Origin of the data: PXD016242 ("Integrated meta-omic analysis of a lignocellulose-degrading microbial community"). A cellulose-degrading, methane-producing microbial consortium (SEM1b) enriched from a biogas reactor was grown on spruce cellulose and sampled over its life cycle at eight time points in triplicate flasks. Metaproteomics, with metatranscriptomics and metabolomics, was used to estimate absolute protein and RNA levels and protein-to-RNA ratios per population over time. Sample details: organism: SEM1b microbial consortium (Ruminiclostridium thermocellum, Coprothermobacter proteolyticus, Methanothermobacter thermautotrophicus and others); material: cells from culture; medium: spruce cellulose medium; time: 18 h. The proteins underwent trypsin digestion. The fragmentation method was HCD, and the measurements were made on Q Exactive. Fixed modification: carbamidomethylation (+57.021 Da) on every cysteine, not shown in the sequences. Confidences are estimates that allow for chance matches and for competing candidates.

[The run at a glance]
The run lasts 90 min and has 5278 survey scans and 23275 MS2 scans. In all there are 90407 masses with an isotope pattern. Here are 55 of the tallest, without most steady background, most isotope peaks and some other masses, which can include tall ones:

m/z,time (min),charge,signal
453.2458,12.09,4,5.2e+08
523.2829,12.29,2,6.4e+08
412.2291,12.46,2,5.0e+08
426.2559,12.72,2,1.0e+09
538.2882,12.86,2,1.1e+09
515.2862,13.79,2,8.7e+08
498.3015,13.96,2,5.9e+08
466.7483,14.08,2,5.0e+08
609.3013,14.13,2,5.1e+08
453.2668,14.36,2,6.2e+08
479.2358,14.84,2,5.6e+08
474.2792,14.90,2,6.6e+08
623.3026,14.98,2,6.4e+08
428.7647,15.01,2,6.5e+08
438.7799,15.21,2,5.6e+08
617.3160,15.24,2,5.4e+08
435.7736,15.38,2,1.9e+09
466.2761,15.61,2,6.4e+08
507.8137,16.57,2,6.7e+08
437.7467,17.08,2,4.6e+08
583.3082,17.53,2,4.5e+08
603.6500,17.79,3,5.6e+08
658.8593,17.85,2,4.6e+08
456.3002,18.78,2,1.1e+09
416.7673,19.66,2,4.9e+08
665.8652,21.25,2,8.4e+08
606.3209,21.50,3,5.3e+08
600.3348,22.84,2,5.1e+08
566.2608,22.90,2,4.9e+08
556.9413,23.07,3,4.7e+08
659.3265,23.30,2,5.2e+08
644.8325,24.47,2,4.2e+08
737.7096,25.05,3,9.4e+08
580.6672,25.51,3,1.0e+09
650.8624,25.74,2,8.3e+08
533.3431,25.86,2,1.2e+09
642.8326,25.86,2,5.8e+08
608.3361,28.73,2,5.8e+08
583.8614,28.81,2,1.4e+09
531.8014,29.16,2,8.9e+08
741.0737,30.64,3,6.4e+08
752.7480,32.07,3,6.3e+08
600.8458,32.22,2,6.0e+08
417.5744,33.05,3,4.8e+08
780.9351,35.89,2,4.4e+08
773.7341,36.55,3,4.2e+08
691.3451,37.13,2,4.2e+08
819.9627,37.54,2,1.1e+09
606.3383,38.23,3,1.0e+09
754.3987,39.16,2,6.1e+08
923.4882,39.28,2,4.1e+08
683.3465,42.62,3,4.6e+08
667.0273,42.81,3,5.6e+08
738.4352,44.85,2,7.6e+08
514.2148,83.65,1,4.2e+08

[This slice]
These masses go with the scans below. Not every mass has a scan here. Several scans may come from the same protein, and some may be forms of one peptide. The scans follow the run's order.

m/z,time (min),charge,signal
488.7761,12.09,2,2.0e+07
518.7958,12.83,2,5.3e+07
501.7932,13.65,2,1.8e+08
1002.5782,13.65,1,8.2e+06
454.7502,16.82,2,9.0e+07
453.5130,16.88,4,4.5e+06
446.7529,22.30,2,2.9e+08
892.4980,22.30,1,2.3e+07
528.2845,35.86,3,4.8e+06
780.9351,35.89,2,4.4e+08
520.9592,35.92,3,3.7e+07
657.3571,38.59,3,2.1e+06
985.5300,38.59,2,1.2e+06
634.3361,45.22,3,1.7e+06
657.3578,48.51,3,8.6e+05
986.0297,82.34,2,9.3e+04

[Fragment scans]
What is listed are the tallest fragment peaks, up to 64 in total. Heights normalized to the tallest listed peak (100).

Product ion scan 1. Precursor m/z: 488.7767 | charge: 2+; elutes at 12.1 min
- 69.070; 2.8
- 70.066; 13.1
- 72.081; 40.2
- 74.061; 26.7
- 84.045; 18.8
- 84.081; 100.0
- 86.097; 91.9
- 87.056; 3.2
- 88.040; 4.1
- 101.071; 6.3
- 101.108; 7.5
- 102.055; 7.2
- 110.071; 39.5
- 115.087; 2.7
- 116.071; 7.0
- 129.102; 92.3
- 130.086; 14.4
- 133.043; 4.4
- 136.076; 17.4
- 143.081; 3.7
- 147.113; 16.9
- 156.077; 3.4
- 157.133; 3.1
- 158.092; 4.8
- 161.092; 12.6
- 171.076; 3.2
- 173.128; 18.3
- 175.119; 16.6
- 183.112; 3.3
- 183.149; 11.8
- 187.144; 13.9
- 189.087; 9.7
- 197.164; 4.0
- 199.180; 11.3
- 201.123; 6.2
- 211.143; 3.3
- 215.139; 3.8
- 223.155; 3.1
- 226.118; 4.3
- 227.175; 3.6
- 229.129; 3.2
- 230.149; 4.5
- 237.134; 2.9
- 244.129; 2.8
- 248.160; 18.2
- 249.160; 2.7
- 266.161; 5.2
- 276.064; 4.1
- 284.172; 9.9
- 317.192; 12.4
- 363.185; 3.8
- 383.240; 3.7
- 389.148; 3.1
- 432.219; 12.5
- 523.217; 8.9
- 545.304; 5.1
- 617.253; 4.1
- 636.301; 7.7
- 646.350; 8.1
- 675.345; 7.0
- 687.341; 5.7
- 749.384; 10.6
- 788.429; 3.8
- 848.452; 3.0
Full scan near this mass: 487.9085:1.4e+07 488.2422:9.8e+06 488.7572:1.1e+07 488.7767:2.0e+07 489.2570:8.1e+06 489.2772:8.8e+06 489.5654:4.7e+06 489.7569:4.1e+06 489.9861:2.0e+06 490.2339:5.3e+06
What each peak is:
m/z 72.081: imm V
m/z 74.061: imm T
m/z 84.081: imm K-NH3
m/z 86.097: imm L/I
m/z 88.040: imm D
m/z 101.108: a1+
m/z 129.102: y1-H2O+
m/z 130.086: y1-NH3+
m/z 133.043: imm C(cam)
m/z 147.113: y1+
m/z 211.143: b2-NH3+
m/z 230.149: y2-H2O+
m/z 248.160: y2+
m/z 363.185: y3+
m/z 389.148: int LCD
m/z 523.217: y4+
m/z 636.301: y5+
m/z 749.384: y6+
m/z 848.452: y7+
Peptide call: KVILCDTK
Assignment confidence: very high, 99%
Source protein: Malic protein NAD-binding protein (Cthe_0344, A3DCA3, Acetivibrio thermocellus)

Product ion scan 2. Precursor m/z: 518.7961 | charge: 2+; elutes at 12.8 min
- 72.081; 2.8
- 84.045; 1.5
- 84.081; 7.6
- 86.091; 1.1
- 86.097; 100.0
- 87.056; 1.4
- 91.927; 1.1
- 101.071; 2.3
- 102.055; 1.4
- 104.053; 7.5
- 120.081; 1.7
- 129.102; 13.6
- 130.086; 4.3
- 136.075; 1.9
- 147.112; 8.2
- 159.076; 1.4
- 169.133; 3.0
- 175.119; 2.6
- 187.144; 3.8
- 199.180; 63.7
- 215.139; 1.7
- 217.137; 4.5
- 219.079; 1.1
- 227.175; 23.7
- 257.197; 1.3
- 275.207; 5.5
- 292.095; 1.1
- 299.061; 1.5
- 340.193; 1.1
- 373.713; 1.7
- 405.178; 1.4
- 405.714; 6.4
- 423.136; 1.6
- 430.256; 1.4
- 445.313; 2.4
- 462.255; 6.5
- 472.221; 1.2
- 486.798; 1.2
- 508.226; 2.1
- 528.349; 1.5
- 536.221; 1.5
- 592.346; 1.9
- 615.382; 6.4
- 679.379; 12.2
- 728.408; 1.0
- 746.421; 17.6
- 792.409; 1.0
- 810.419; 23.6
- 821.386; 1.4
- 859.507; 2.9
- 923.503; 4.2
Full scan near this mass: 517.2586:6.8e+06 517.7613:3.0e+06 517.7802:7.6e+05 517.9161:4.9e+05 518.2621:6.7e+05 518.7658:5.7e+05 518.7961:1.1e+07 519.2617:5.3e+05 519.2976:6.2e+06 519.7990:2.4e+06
What each peak is:
m/z 84.081: imm K-NH3
m/z 86.097: imm L/I
m/z 104.053: imm M
m/z 129.102: y1-H2O+
m/z 130.086: y1-NH3+
m/z 147.112: y1+
m/z 199.180: a2+
m/z 219.079: int MS
m/z 227.175: b2+
m/z 257.197: y2-H2O+
m/z 275.207: y2+
m/z 292.095: int SM(ox)G
m/z 340.193: y6++
m/z 373.713: y7-CH4SO++
m/z 405.178: int SM(ox)GL
m/z 405.714: y7++
m/z 423.136: int MSM(ox)G
m/z 430.256: y8-CH4SO++
m/z 445.313: y4+
m/z 462.255: y8++
m/z 486.798: prec-CH4SO++
m/z 528.349: y5-CH4SO+
m/z 592.346: y5+
m/z 615.382: y6-CH4SO+
m/z 679.379: y6+
m/z 746.421: y7-CH4SO+
m/z 792.409: y7-H2O+
m/z 810.419: y7+
m/z 859.507: y8-CH4SO+
m/z 923.503: y8+
Peptide call: LLMSM(ox)GLKK
Assignment confidence: very high, 99%
Source protein: Malic protein NAD-binding protein (Cthe_0344, A3DCA3, Acetivibrio thermocellus)

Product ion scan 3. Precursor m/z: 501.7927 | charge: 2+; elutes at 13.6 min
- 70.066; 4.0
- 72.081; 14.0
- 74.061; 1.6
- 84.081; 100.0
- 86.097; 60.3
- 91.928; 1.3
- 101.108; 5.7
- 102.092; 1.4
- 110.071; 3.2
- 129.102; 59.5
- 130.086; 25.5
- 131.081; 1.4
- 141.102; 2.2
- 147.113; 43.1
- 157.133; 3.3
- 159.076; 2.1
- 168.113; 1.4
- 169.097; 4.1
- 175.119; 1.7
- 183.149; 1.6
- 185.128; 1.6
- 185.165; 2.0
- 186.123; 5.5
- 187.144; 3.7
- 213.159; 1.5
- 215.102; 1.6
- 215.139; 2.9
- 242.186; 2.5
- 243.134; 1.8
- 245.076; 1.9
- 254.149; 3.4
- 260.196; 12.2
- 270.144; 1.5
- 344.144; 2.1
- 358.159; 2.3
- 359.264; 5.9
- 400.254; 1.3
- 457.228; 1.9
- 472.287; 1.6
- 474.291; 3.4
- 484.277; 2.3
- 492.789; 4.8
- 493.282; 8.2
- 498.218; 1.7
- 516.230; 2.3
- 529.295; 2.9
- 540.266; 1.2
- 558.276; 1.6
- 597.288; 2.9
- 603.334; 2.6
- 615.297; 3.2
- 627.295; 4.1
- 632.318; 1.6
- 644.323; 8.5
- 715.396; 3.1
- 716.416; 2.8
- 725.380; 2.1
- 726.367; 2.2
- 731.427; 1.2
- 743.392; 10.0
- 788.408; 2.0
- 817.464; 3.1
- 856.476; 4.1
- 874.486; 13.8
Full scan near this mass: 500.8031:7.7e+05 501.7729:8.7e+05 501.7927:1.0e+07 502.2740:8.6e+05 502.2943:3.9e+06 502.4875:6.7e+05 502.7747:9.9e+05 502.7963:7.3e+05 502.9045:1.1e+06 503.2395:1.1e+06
What each peak is:
m/z 72.081: imm V
m/z 74.061: imm T
m/z 84.081: imm K-NH3
m/z 86.097: imm L/I
m/z 101.108: a1+
m/z 129.102: y1-H2O+
m/z 130.086: y1-NH3+
m/z 131.081: int GT-CO
m/z 147.113: y1+
m/z 159.076: int GT
m/z 168.113: b2-H2O+
m/z 169.097: b2-NH3+
m/z 185.165: int VI-CO
m/z 186.123: b2+
m/z 187.144: int TL-CO
m/z 213.159: int VI
m/z 215.102: int DV
m/z 215.139: int TL
m/z 242.186: y2-H2O+
m/z 243.134: int LE
m/z 245.076: int ED
m/z 260.196: y2+
m/z 270.144: b3-NH3+
m/z 344.144: int EDV
m/z 358.159: int LED
m/z 359.264: y3+
m/z 400.254: b4+
m/z 457.228: int LEDV
m/z 474.291: y4+
m/z 492.789: prec-H2O++
m/z 493.282: prec-NH3++
m/z 529.295: b5+
m/z 603.334: y5+
m/z 627.295: b6-NH3+
m/z 644.323: b6+
m/z 715.396: a7+
m/z 716.416: y6+
m/z 725.380: b7-H2O+
m/z 726.367: b7-NH3+
m/z 743.392: b7+
m/z 817.464: y7+
m/z 856.476: b8+
m/z 874.486: y8+
Peptide call: KGTLEDVIK
Assignment confidence: very high, 99%
Source protein: Malic protein NAD-binding protein (Cthe_0344, A3DCA3, Acetivibrio thermocellus)

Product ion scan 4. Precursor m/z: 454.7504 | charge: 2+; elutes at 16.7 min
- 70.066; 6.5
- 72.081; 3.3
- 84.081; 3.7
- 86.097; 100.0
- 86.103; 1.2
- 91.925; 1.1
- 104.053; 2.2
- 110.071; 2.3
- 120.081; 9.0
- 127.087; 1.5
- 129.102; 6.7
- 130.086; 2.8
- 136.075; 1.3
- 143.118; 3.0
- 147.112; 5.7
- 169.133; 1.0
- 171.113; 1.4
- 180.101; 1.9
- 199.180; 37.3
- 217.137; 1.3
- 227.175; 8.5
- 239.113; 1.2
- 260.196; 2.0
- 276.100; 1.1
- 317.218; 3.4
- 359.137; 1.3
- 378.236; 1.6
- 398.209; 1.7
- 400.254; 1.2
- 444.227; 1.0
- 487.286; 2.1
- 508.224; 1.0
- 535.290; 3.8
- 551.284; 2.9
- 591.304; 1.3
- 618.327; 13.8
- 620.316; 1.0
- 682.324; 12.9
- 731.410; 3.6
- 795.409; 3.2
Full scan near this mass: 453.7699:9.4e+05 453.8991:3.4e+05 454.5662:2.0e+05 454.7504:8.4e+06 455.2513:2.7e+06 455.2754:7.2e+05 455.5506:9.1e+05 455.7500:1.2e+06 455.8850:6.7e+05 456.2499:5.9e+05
Compared with scan 2, this peptide measures about 128.09 Da lighter. Recurring here: scan 2's b2+ and y1+. Shifted by that mass, divided by the ion's charge: that scan's y4+ to 317.218 (y3+ here), y7+ to 682.324 (y6+ here), y8+ to 795.409 (y7+ here), y8++ to 398.209 (y7++ here).
What each peak is:
m/z 84.081: imm K-NH3
m/z 86.097: imm L/I
m/z 104.053: imm M
m/z 129.102: y1-H2O+
m/z 130.086: y1-NH3+
m/z 143.118: int GL-CO
m/z 147.112: y1+
m/z 171.113: int GL
m/z 199.180: a2+
m/z 227.175: b2+
m/z 260.196: y2+
m/z 276.100: int SMG
m/z 317.218: y3+
m/z 398.209: y7++
m/z 535.290: y5+
m/z 618.327: y6-CH4SO+
m/z 682.324: y6+
m/z 731.410: y7-CH4SO+
m/z 795.409: y7+
Peptide call: LLM(ox)SMGLK
Assignment confidence: moderate, 70%
Not ruled out: LLMSM(ox)GLK - very low, 30%
Source protein: Malic protein NAD-binding protein (Cthe_0344, A3DCA3, Acetivibrio thermocellus)

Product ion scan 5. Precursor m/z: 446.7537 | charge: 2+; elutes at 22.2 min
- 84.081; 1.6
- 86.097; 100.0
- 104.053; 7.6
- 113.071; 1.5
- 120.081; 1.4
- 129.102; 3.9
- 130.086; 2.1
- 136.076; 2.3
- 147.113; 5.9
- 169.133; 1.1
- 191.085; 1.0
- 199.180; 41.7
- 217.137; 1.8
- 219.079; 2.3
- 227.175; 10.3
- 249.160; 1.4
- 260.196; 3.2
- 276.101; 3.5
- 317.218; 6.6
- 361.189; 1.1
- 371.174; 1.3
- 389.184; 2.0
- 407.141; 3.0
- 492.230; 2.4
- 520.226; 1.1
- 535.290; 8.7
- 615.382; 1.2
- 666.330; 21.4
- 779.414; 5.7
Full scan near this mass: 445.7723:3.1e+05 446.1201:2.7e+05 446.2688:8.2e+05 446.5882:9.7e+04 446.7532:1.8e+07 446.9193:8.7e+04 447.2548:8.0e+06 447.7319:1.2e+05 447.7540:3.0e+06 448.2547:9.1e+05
Relative to scan 2, this peptide measures about 144.08 Da lighter. The peaks in common include scan 2's b2+ and y1+. Moved by the same mass: scan 2's y6+ to 535.290 (y5+ here), y7+ to 666.330 (y6+ here), y8+ to 779.414 (y7+ here).
What each peak is:
m/z 84.081: imm K-NH3
m/z 86.097: imm L/I
m/z 104.053: imm M
m/z 129.102: y1-H2O+
m/z 130.086: y1-NH3+
m/z 147.113: y1+
m/z 191.085: int MS-CO
m/z 199.180: a2+
m/z 219.079: int MS
m/z 227.175: b2+
m/z 260.196: y2+
m/z 276.101: int SMG
m/z 317.218: y3+
m/z 389.184: int SMGL
m/z 407.141: int MSMG
m/z 535.290: y5+
m/z 666.330: y6+
m/z 779.414: y7+
Peptide call: LLMSMGLK
Assignment confidence: very high, 99%
Source protein: Malic protein NAD-binding protein (Cthe_0344, A3DCA3, Acetivibrio thermocellus)

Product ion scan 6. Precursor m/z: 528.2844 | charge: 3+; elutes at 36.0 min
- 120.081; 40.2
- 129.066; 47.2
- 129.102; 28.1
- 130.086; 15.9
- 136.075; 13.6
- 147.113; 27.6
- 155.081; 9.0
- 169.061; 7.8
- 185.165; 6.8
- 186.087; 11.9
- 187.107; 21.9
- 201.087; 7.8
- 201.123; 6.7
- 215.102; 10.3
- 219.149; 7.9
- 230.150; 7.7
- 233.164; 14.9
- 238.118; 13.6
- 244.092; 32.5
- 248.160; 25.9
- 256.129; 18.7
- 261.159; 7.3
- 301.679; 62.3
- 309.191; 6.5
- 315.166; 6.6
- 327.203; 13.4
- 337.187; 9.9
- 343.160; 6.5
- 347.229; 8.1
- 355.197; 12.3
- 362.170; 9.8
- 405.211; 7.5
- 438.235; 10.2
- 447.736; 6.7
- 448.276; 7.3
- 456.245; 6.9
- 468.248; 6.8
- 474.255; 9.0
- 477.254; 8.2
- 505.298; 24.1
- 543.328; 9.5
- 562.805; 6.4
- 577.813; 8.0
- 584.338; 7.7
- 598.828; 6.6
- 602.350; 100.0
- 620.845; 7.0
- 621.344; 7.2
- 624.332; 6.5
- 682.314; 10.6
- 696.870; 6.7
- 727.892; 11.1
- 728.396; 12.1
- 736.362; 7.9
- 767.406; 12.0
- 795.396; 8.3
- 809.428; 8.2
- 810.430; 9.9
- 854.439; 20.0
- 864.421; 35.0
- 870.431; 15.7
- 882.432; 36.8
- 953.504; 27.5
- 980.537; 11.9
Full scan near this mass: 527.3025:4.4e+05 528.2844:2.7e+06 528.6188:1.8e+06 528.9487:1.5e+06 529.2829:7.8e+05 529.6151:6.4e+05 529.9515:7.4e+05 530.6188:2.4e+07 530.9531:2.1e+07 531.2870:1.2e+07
What each peak is: none made
Peptide call: unknown

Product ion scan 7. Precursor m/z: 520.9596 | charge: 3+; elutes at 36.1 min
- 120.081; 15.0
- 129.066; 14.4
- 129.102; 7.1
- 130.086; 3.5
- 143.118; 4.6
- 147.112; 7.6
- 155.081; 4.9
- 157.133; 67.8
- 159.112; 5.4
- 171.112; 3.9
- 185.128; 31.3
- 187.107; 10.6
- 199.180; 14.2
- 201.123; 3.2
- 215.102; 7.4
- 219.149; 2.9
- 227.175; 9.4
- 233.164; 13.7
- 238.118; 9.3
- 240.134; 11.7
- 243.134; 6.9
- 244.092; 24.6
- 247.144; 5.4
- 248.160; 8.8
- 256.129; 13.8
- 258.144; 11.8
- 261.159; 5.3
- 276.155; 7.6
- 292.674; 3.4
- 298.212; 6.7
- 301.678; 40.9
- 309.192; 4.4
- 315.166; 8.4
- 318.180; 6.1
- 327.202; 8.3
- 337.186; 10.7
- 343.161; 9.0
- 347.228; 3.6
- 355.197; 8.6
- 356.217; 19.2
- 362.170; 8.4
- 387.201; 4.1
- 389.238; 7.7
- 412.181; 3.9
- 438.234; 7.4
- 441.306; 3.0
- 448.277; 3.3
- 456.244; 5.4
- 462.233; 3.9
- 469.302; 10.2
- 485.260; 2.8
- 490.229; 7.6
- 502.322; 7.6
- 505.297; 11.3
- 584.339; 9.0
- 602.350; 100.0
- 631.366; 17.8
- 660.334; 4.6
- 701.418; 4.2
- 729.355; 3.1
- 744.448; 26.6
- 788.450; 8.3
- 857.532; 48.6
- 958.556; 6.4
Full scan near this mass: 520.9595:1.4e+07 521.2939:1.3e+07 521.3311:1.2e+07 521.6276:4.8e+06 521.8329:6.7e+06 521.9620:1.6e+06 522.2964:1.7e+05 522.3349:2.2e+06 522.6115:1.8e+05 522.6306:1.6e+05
What each peak is:
m/z 120.081: imm F
m/z 129.066: b2+
m/z 129.102: y1-H2O+
m/z 130.086: y1-NH3+
m/z 147.112: y1+
m/z 238.118: int PGT-H2O
m/z 240.134: int GLS-H2O
m/z 244.092: b3+
m/z 248.160: y2+
m/z 256.129: int PGT
m/z 258.144: int GLS
m/z 292.674: y6-H2O++
m/z 301.678: y6++
m/z 315.166: a4+
m/z 318.180: int FIG
m/z 343.161: b4+
m/z 347.228: y3+
m/z 355.197: int VPGT
m/z 362.170: int DVF
m/z 448.277: y4+
m/z 456.244: int PGTVT
m/z 462.233: a5+
m/z 490.229: b5+
m/z 505.297: y5+
m/z 584.339: y6-H2O+
m/z 602.350: y6+
m/z 660.334: b7+
m/z 701.418: y7+
m/z 788.450: y8+
m/z 958.556: y10+
Peptide call: GADVFIGLSVPGTVTK
Assignment confidence: very high, 99%
Source protein: Malic protein NAD-binding protein (Cthe_0344, A3DCA3, Acetivibrio thermocellus)

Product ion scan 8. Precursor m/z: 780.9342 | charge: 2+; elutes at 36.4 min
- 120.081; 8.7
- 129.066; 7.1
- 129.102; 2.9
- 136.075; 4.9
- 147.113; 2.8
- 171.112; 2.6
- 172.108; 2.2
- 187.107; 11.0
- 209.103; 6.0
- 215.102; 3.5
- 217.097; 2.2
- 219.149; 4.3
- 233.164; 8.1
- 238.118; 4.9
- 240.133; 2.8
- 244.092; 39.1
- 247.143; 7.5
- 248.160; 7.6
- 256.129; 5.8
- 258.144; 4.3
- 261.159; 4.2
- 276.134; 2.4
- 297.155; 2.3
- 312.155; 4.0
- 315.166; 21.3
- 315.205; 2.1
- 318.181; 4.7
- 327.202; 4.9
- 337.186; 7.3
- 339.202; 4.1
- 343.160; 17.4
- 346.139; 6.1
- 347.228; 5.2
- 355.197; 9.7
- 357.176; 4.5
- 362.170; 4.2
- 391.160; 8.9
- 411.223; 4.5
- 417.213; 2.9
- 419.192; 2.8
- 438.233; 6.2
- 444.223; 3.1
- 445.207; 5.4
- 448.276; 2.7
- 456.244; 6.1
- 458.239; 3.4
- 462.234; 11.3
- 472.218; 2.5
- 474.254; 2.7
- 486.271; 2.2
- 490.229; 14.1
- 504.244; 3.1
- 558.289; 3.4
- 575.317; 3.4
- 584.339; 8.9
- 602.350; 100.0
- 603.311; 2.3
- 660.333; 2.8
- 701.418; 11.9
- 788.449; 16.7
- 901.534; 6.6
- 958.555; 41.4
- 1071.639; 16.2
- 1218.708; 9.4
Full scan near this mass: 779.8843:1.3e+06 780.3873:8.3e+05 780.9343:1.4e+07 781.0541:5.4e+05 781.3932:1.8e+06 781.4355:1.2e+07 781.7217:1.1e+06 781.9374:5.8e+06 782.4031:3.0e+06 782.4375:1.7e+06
Same neutral mass as scan 7, at another charge and at about the same time. Recurring here: that scan's y1+, y2+, y3+, y4+, y6+, y7+, y8+ and y10+.
What each peak is:
m/z 120.081: imm F
m/z 129.066: b2+
m/z 129.102: y1-H2O+
m/z 147.113: y1+
m/z 171.112: int IG
m/z 187.107: int SV
m/z 215.102: int DV
m/z 219.149: int VF-CO
m/z 233.164: int FI-CO
m/z 238.118: int PGT-H2O
m/z 240.133: int GLS-H2O
m/z 244.092: b3+
m/z 247.143: int VF
m/z 248.160: y2+
m/z 256.129: int PGT
m/z 258.144: int GLS
m/z 261.159: int FI
m/z 315.166: a4+
m/z 318.181: int FIG
m/z 343.160: b4+
m/z 347.228: y3+
m/z 355.197: int VPGT
m/z 362.170: int DVF
m/z 448.276: y4+
m/z 456.244: int PGTVT
m/z 462.234: a5+
m/z 472.218: b5-H2O+
m/z 490.229: b5+
m/z 575.317: a6+
m/z 584.339: y6-H2O+
m/z 602.350: y6+
m/z 603.311: b6+
m/z 660.333: b7+
m/z 701.418: y7+
m/z 788.449: y8+
m/z 901.534: y9+
m/z 958.555: y10+
m/z 1071.639: y11+
m/z 1218.708: y12+
Peptide call: GADVFIGLSVPGTVTK
Assignment confidence: very high, 99%
Source protein: Malic protein NAD-binding protein (Cthe_0344, A3DCA3, Acetivibrio thermocellus)

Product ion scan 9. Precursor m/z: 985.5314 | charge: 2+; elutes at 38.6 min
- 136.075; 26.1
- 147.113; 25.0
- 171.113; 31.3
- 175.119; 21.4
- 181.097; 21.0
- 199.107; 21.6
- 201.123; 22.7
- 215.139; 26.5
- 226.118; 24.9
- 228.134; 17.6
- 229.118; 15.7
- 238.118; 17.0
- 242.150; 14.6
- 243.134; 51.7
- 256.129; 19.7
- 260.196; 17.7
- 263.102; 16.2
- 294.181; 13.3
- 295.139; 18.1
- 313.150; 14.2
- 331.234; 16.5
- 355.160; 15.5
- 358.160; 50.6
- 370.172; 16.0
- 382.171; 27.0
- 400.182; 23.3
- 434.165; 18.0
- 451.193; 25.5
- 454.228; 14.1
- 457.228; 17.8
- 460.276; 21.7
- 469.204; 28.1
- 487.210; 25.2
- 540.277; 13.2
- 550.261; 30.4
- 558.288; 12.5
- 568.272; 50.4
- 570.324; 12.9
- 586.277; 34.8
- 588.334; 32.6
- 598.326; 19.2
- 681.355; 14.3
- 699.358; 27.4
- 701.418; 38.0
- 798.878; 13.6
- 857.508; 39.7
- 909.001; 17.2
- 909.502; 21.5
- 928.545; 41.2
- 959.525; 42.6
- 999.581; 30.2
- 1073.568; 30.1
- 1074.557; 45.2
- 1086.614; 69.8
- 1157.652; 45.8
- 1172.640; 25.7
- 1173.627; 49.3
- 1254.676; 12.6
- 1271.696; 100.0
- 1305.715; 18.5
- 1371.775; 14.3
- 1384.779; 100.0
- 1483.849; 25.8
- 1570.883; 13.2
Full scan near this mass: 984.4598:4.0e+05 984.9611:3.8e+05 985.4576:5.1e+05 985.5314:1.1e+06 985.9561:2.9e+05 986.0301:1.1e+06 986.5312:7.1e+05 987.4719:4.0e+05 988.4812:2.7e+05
What each peak is:
m/z 175.119: y1+
m/z 215.139: a2+
m/z 242.150: int AGI
m/z 243.134: b2+
m/z 358.160: b3+
m/z 457.228: int DIEV
m/z 699.358: b6+
m/z 959.525: y11+
m/z 1073.568: y12+
m/z 1172.640: y13+
m/z 1254.676: y14-NH3+
m/z 1271.696: y14+
Peptide call: IEDIEVVVNGSGAAGIAVTR
Assignment confidence: high, 90%
Source protein: Malic protein NAD-binding protein (Cthe_0344, A3DCA3, Acetivibrio thermocellus)

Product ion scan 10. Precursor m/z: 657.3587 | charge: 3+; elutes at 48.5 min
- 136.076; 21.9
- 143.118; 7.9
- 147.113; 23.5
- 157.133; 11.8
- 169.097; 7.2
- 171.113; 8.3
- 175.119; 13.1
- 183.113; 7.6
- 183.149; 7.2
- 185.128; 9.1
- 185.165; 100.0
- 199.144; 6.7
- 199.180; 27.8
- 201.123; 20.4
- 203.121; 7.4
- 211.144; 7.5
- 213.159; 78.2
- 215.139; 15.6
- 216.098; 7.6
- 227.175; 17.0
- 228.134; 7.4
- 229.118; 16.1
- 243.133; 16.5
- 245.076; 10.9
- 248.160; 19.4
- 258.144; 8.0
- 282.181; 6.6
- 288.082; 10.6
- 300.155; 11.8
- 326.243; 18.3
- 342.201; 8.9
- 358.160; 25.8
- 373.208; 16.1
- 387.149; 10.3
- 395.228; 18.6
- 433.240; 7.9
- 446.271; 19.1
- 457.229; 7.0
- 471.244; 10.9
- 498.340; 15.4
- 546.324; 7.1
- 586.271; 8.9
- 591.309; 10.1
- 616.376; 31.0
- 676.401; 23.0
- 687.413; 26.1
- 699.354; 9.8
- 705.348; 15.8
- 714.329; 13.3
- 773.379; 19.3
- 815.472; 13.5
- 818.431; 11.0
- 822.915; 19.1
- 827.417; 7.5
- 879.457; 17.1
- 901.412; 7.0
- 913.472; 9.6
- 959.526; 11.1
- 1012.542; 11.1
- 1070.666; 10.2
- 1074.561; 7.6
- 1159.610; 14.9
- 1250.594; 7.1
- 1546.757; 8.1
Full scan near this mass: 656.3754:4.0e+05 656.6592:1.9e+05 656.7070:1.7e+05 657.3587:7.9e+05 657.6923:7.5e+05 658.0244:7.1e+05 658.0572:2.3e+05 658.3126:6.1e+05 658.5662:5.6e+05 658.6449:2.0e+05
Same neutral mass as scan 9, in a different charge state, but 10 min later. Shared peaks include that scan's b2+, b3+, b6+, y1+ and y11+.
What each peak is:
m/z 175.119: y1+
m/z 215.139: a2+
m/z 243.133: b2+
m/z 358.160: b3+
m/z 446.271: y4+
m/z 471.244: b4+
m/z 616.376: y6+
m/z 687.413: y7+
m/z 699.354: b6+
m/z 815.472: y9+
m/z 959.526: y11+
Peptide call: IEDIEVVVNGSGAAGIAVTR
Assignment confidence: very high, 99%
Source protein: Malic protein NAD-binding protein (Cthe_0344, A3DCA3, Acetivibrio thermocellus)

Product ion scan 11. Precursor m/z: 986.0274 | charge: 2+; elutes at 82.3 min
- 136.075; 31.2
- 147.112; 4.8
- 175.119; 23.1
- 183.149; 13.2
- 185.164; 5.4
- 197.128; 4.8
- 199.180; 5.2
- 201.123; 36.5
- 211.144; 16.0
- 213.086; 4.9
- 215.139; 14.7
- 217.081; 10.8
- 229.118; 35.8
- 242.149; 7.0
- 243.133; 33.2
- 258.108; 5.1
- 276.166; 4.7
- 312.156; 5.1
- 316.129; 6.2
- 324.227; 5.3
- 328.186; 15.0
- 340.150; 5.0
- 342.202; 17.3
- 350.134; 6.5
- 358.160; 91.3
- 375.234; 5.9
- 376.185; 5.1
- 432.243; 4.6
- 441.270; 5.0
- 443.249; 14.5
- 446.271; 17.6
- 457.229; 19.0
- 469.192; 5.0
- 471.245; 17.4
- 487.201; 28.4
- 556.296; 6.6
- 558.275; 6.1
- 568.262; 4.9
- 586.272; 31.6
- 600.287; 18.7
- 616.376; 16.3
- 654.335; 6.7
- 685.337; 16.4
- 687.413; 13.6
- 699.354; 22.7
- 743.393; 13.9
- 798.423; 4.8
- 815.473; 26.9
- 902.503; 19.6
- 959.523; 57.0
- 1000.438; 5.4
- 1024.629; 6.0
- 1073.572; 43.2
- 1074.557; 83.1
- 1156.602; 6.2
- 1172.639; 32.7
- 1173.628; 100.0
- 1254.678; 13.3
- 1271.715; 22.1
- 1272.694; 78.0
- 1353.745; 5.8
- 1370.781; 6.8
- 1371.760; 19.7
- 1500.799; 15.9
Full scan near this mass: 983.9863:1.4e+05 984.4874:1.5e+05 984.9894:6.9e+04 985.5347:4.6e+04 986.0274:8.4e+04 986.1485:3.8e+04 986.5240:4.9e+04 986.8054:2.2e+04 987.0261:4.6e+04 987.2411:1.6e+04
Compared with scan 10, the neutral mass is about 0.99 Da heavier. Recurring here: scan 10's b4+, b6+, y1+, y4+, y6+, y7+, y9+ and y11+.
What each peak is:
m/z 175.119: y1+
m/z 201.123: int VT
m/z 215.139: a2+
m/z 229.118: int DI
m/z 242.149: int AGI
m/z 243.133: b2+
m/z 276.166: y2+
m/z 328.186: int EVV
m/z 340.150: b3-H2O+
m/z 342.202: int IEV
m/z 358.160: b3+
m/z 375.234: y3+
m/z 441.270: int IEVV
m/z 443.249: a4+
m/z 446.271: y4+
m/z 457.229: int DIEV
m/z 471.245: b4+
m/z 487.201: int EDIE
m/z 600.287: b5+
m/z 616.376: y6+
m/z 687.413: y7+
m/z 699.354: b6+
m/z 798.423: b7+
m/z 815.473: y9+
m/z 902.503: y10+
m/z 959.523: y11+
m/z 1074.557: y12+
m/z 1156.602: y13-NH3+
m/z 1173.628: y13+
m/z 1254.678: y14-H2O+
m/z 1272.694: y14+
m/z 1353.745: y15-H2O+
m/z 1371.760: y15+
m/z 1500.799: y16+
Peptide call: IEDIEVVVN(deam)GSGAAGIAVTR
Assignment confidence: high, 95%
Source protein: Malic protein NAD-binding protein (Cthe_0344, A3DCA3, Acetivibrio thermocellus)

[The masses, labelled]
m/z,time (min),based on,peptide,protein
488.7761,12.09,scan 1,KVILCDTK,Malic protein NAD-binding protein (A3DCA3)
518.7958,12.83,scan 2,LLMSM(ox)GLKK,Malic protein NAD-binding protein (A3DCA3)
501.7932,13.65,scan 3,KGTLEDVIK,Malic protein NAD-binding protein (A3DCA3)
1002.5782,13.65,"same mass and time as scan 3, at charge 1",KGTLEDVIK,Malic protein NAD-binding protein (A3DCA3)
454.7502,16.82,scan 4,LLM(ox)SMGLK (site uncertain),Malic protein NAD-binding protein (A3DCA3)
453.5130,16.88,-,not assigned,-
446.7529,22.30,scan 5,LLMSMGLK,Malic protein NAD-binding protein (A3DCA3)
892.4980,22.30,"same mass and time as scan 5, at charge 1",LLMSMGLK,Malic protein NAD-binding protein (A3DCA3)
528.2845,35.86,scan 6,not assigned,-
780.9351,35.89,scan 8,GADVFIGLSVPGTVTK,Malic protein NAD-binding protein (A3DCA3)
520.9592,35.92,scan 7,GADVFIGLSVPGTVTK,Malic protein NAD-binding protein (A3DCA3)
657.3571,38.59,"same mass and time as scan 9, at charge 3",IEDIEVVVNGSGAAGIAVTR,Malic protein NAD-binding protein (A3DCA3)
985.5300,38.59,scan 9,IEDIEVVVNGSGAAGIAVTR,Malic protein NAD-binding protein (A3DCA3)
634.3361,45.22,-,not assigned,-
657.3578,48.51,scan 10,IEDIEVVVNGSGAAGIAVTR,Malic protein NAD-binding protein (A3DCA3)
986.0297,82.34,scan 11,IEDIEVVVN(deam)GSGAAGIAVTR,Malic protein NAD-binding protein (A3DCA3)

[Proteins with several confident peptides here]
- Scans 1, 2, 3, 4, 5, 7, 8, 9, 10 and 11: 6 peptides of Malic protein NAD-binding protein (Cthe_0344, A3DCA3, Acetivibrio thermocellus). These scans cover residues 182-217 and 244-268 of its 390 residues.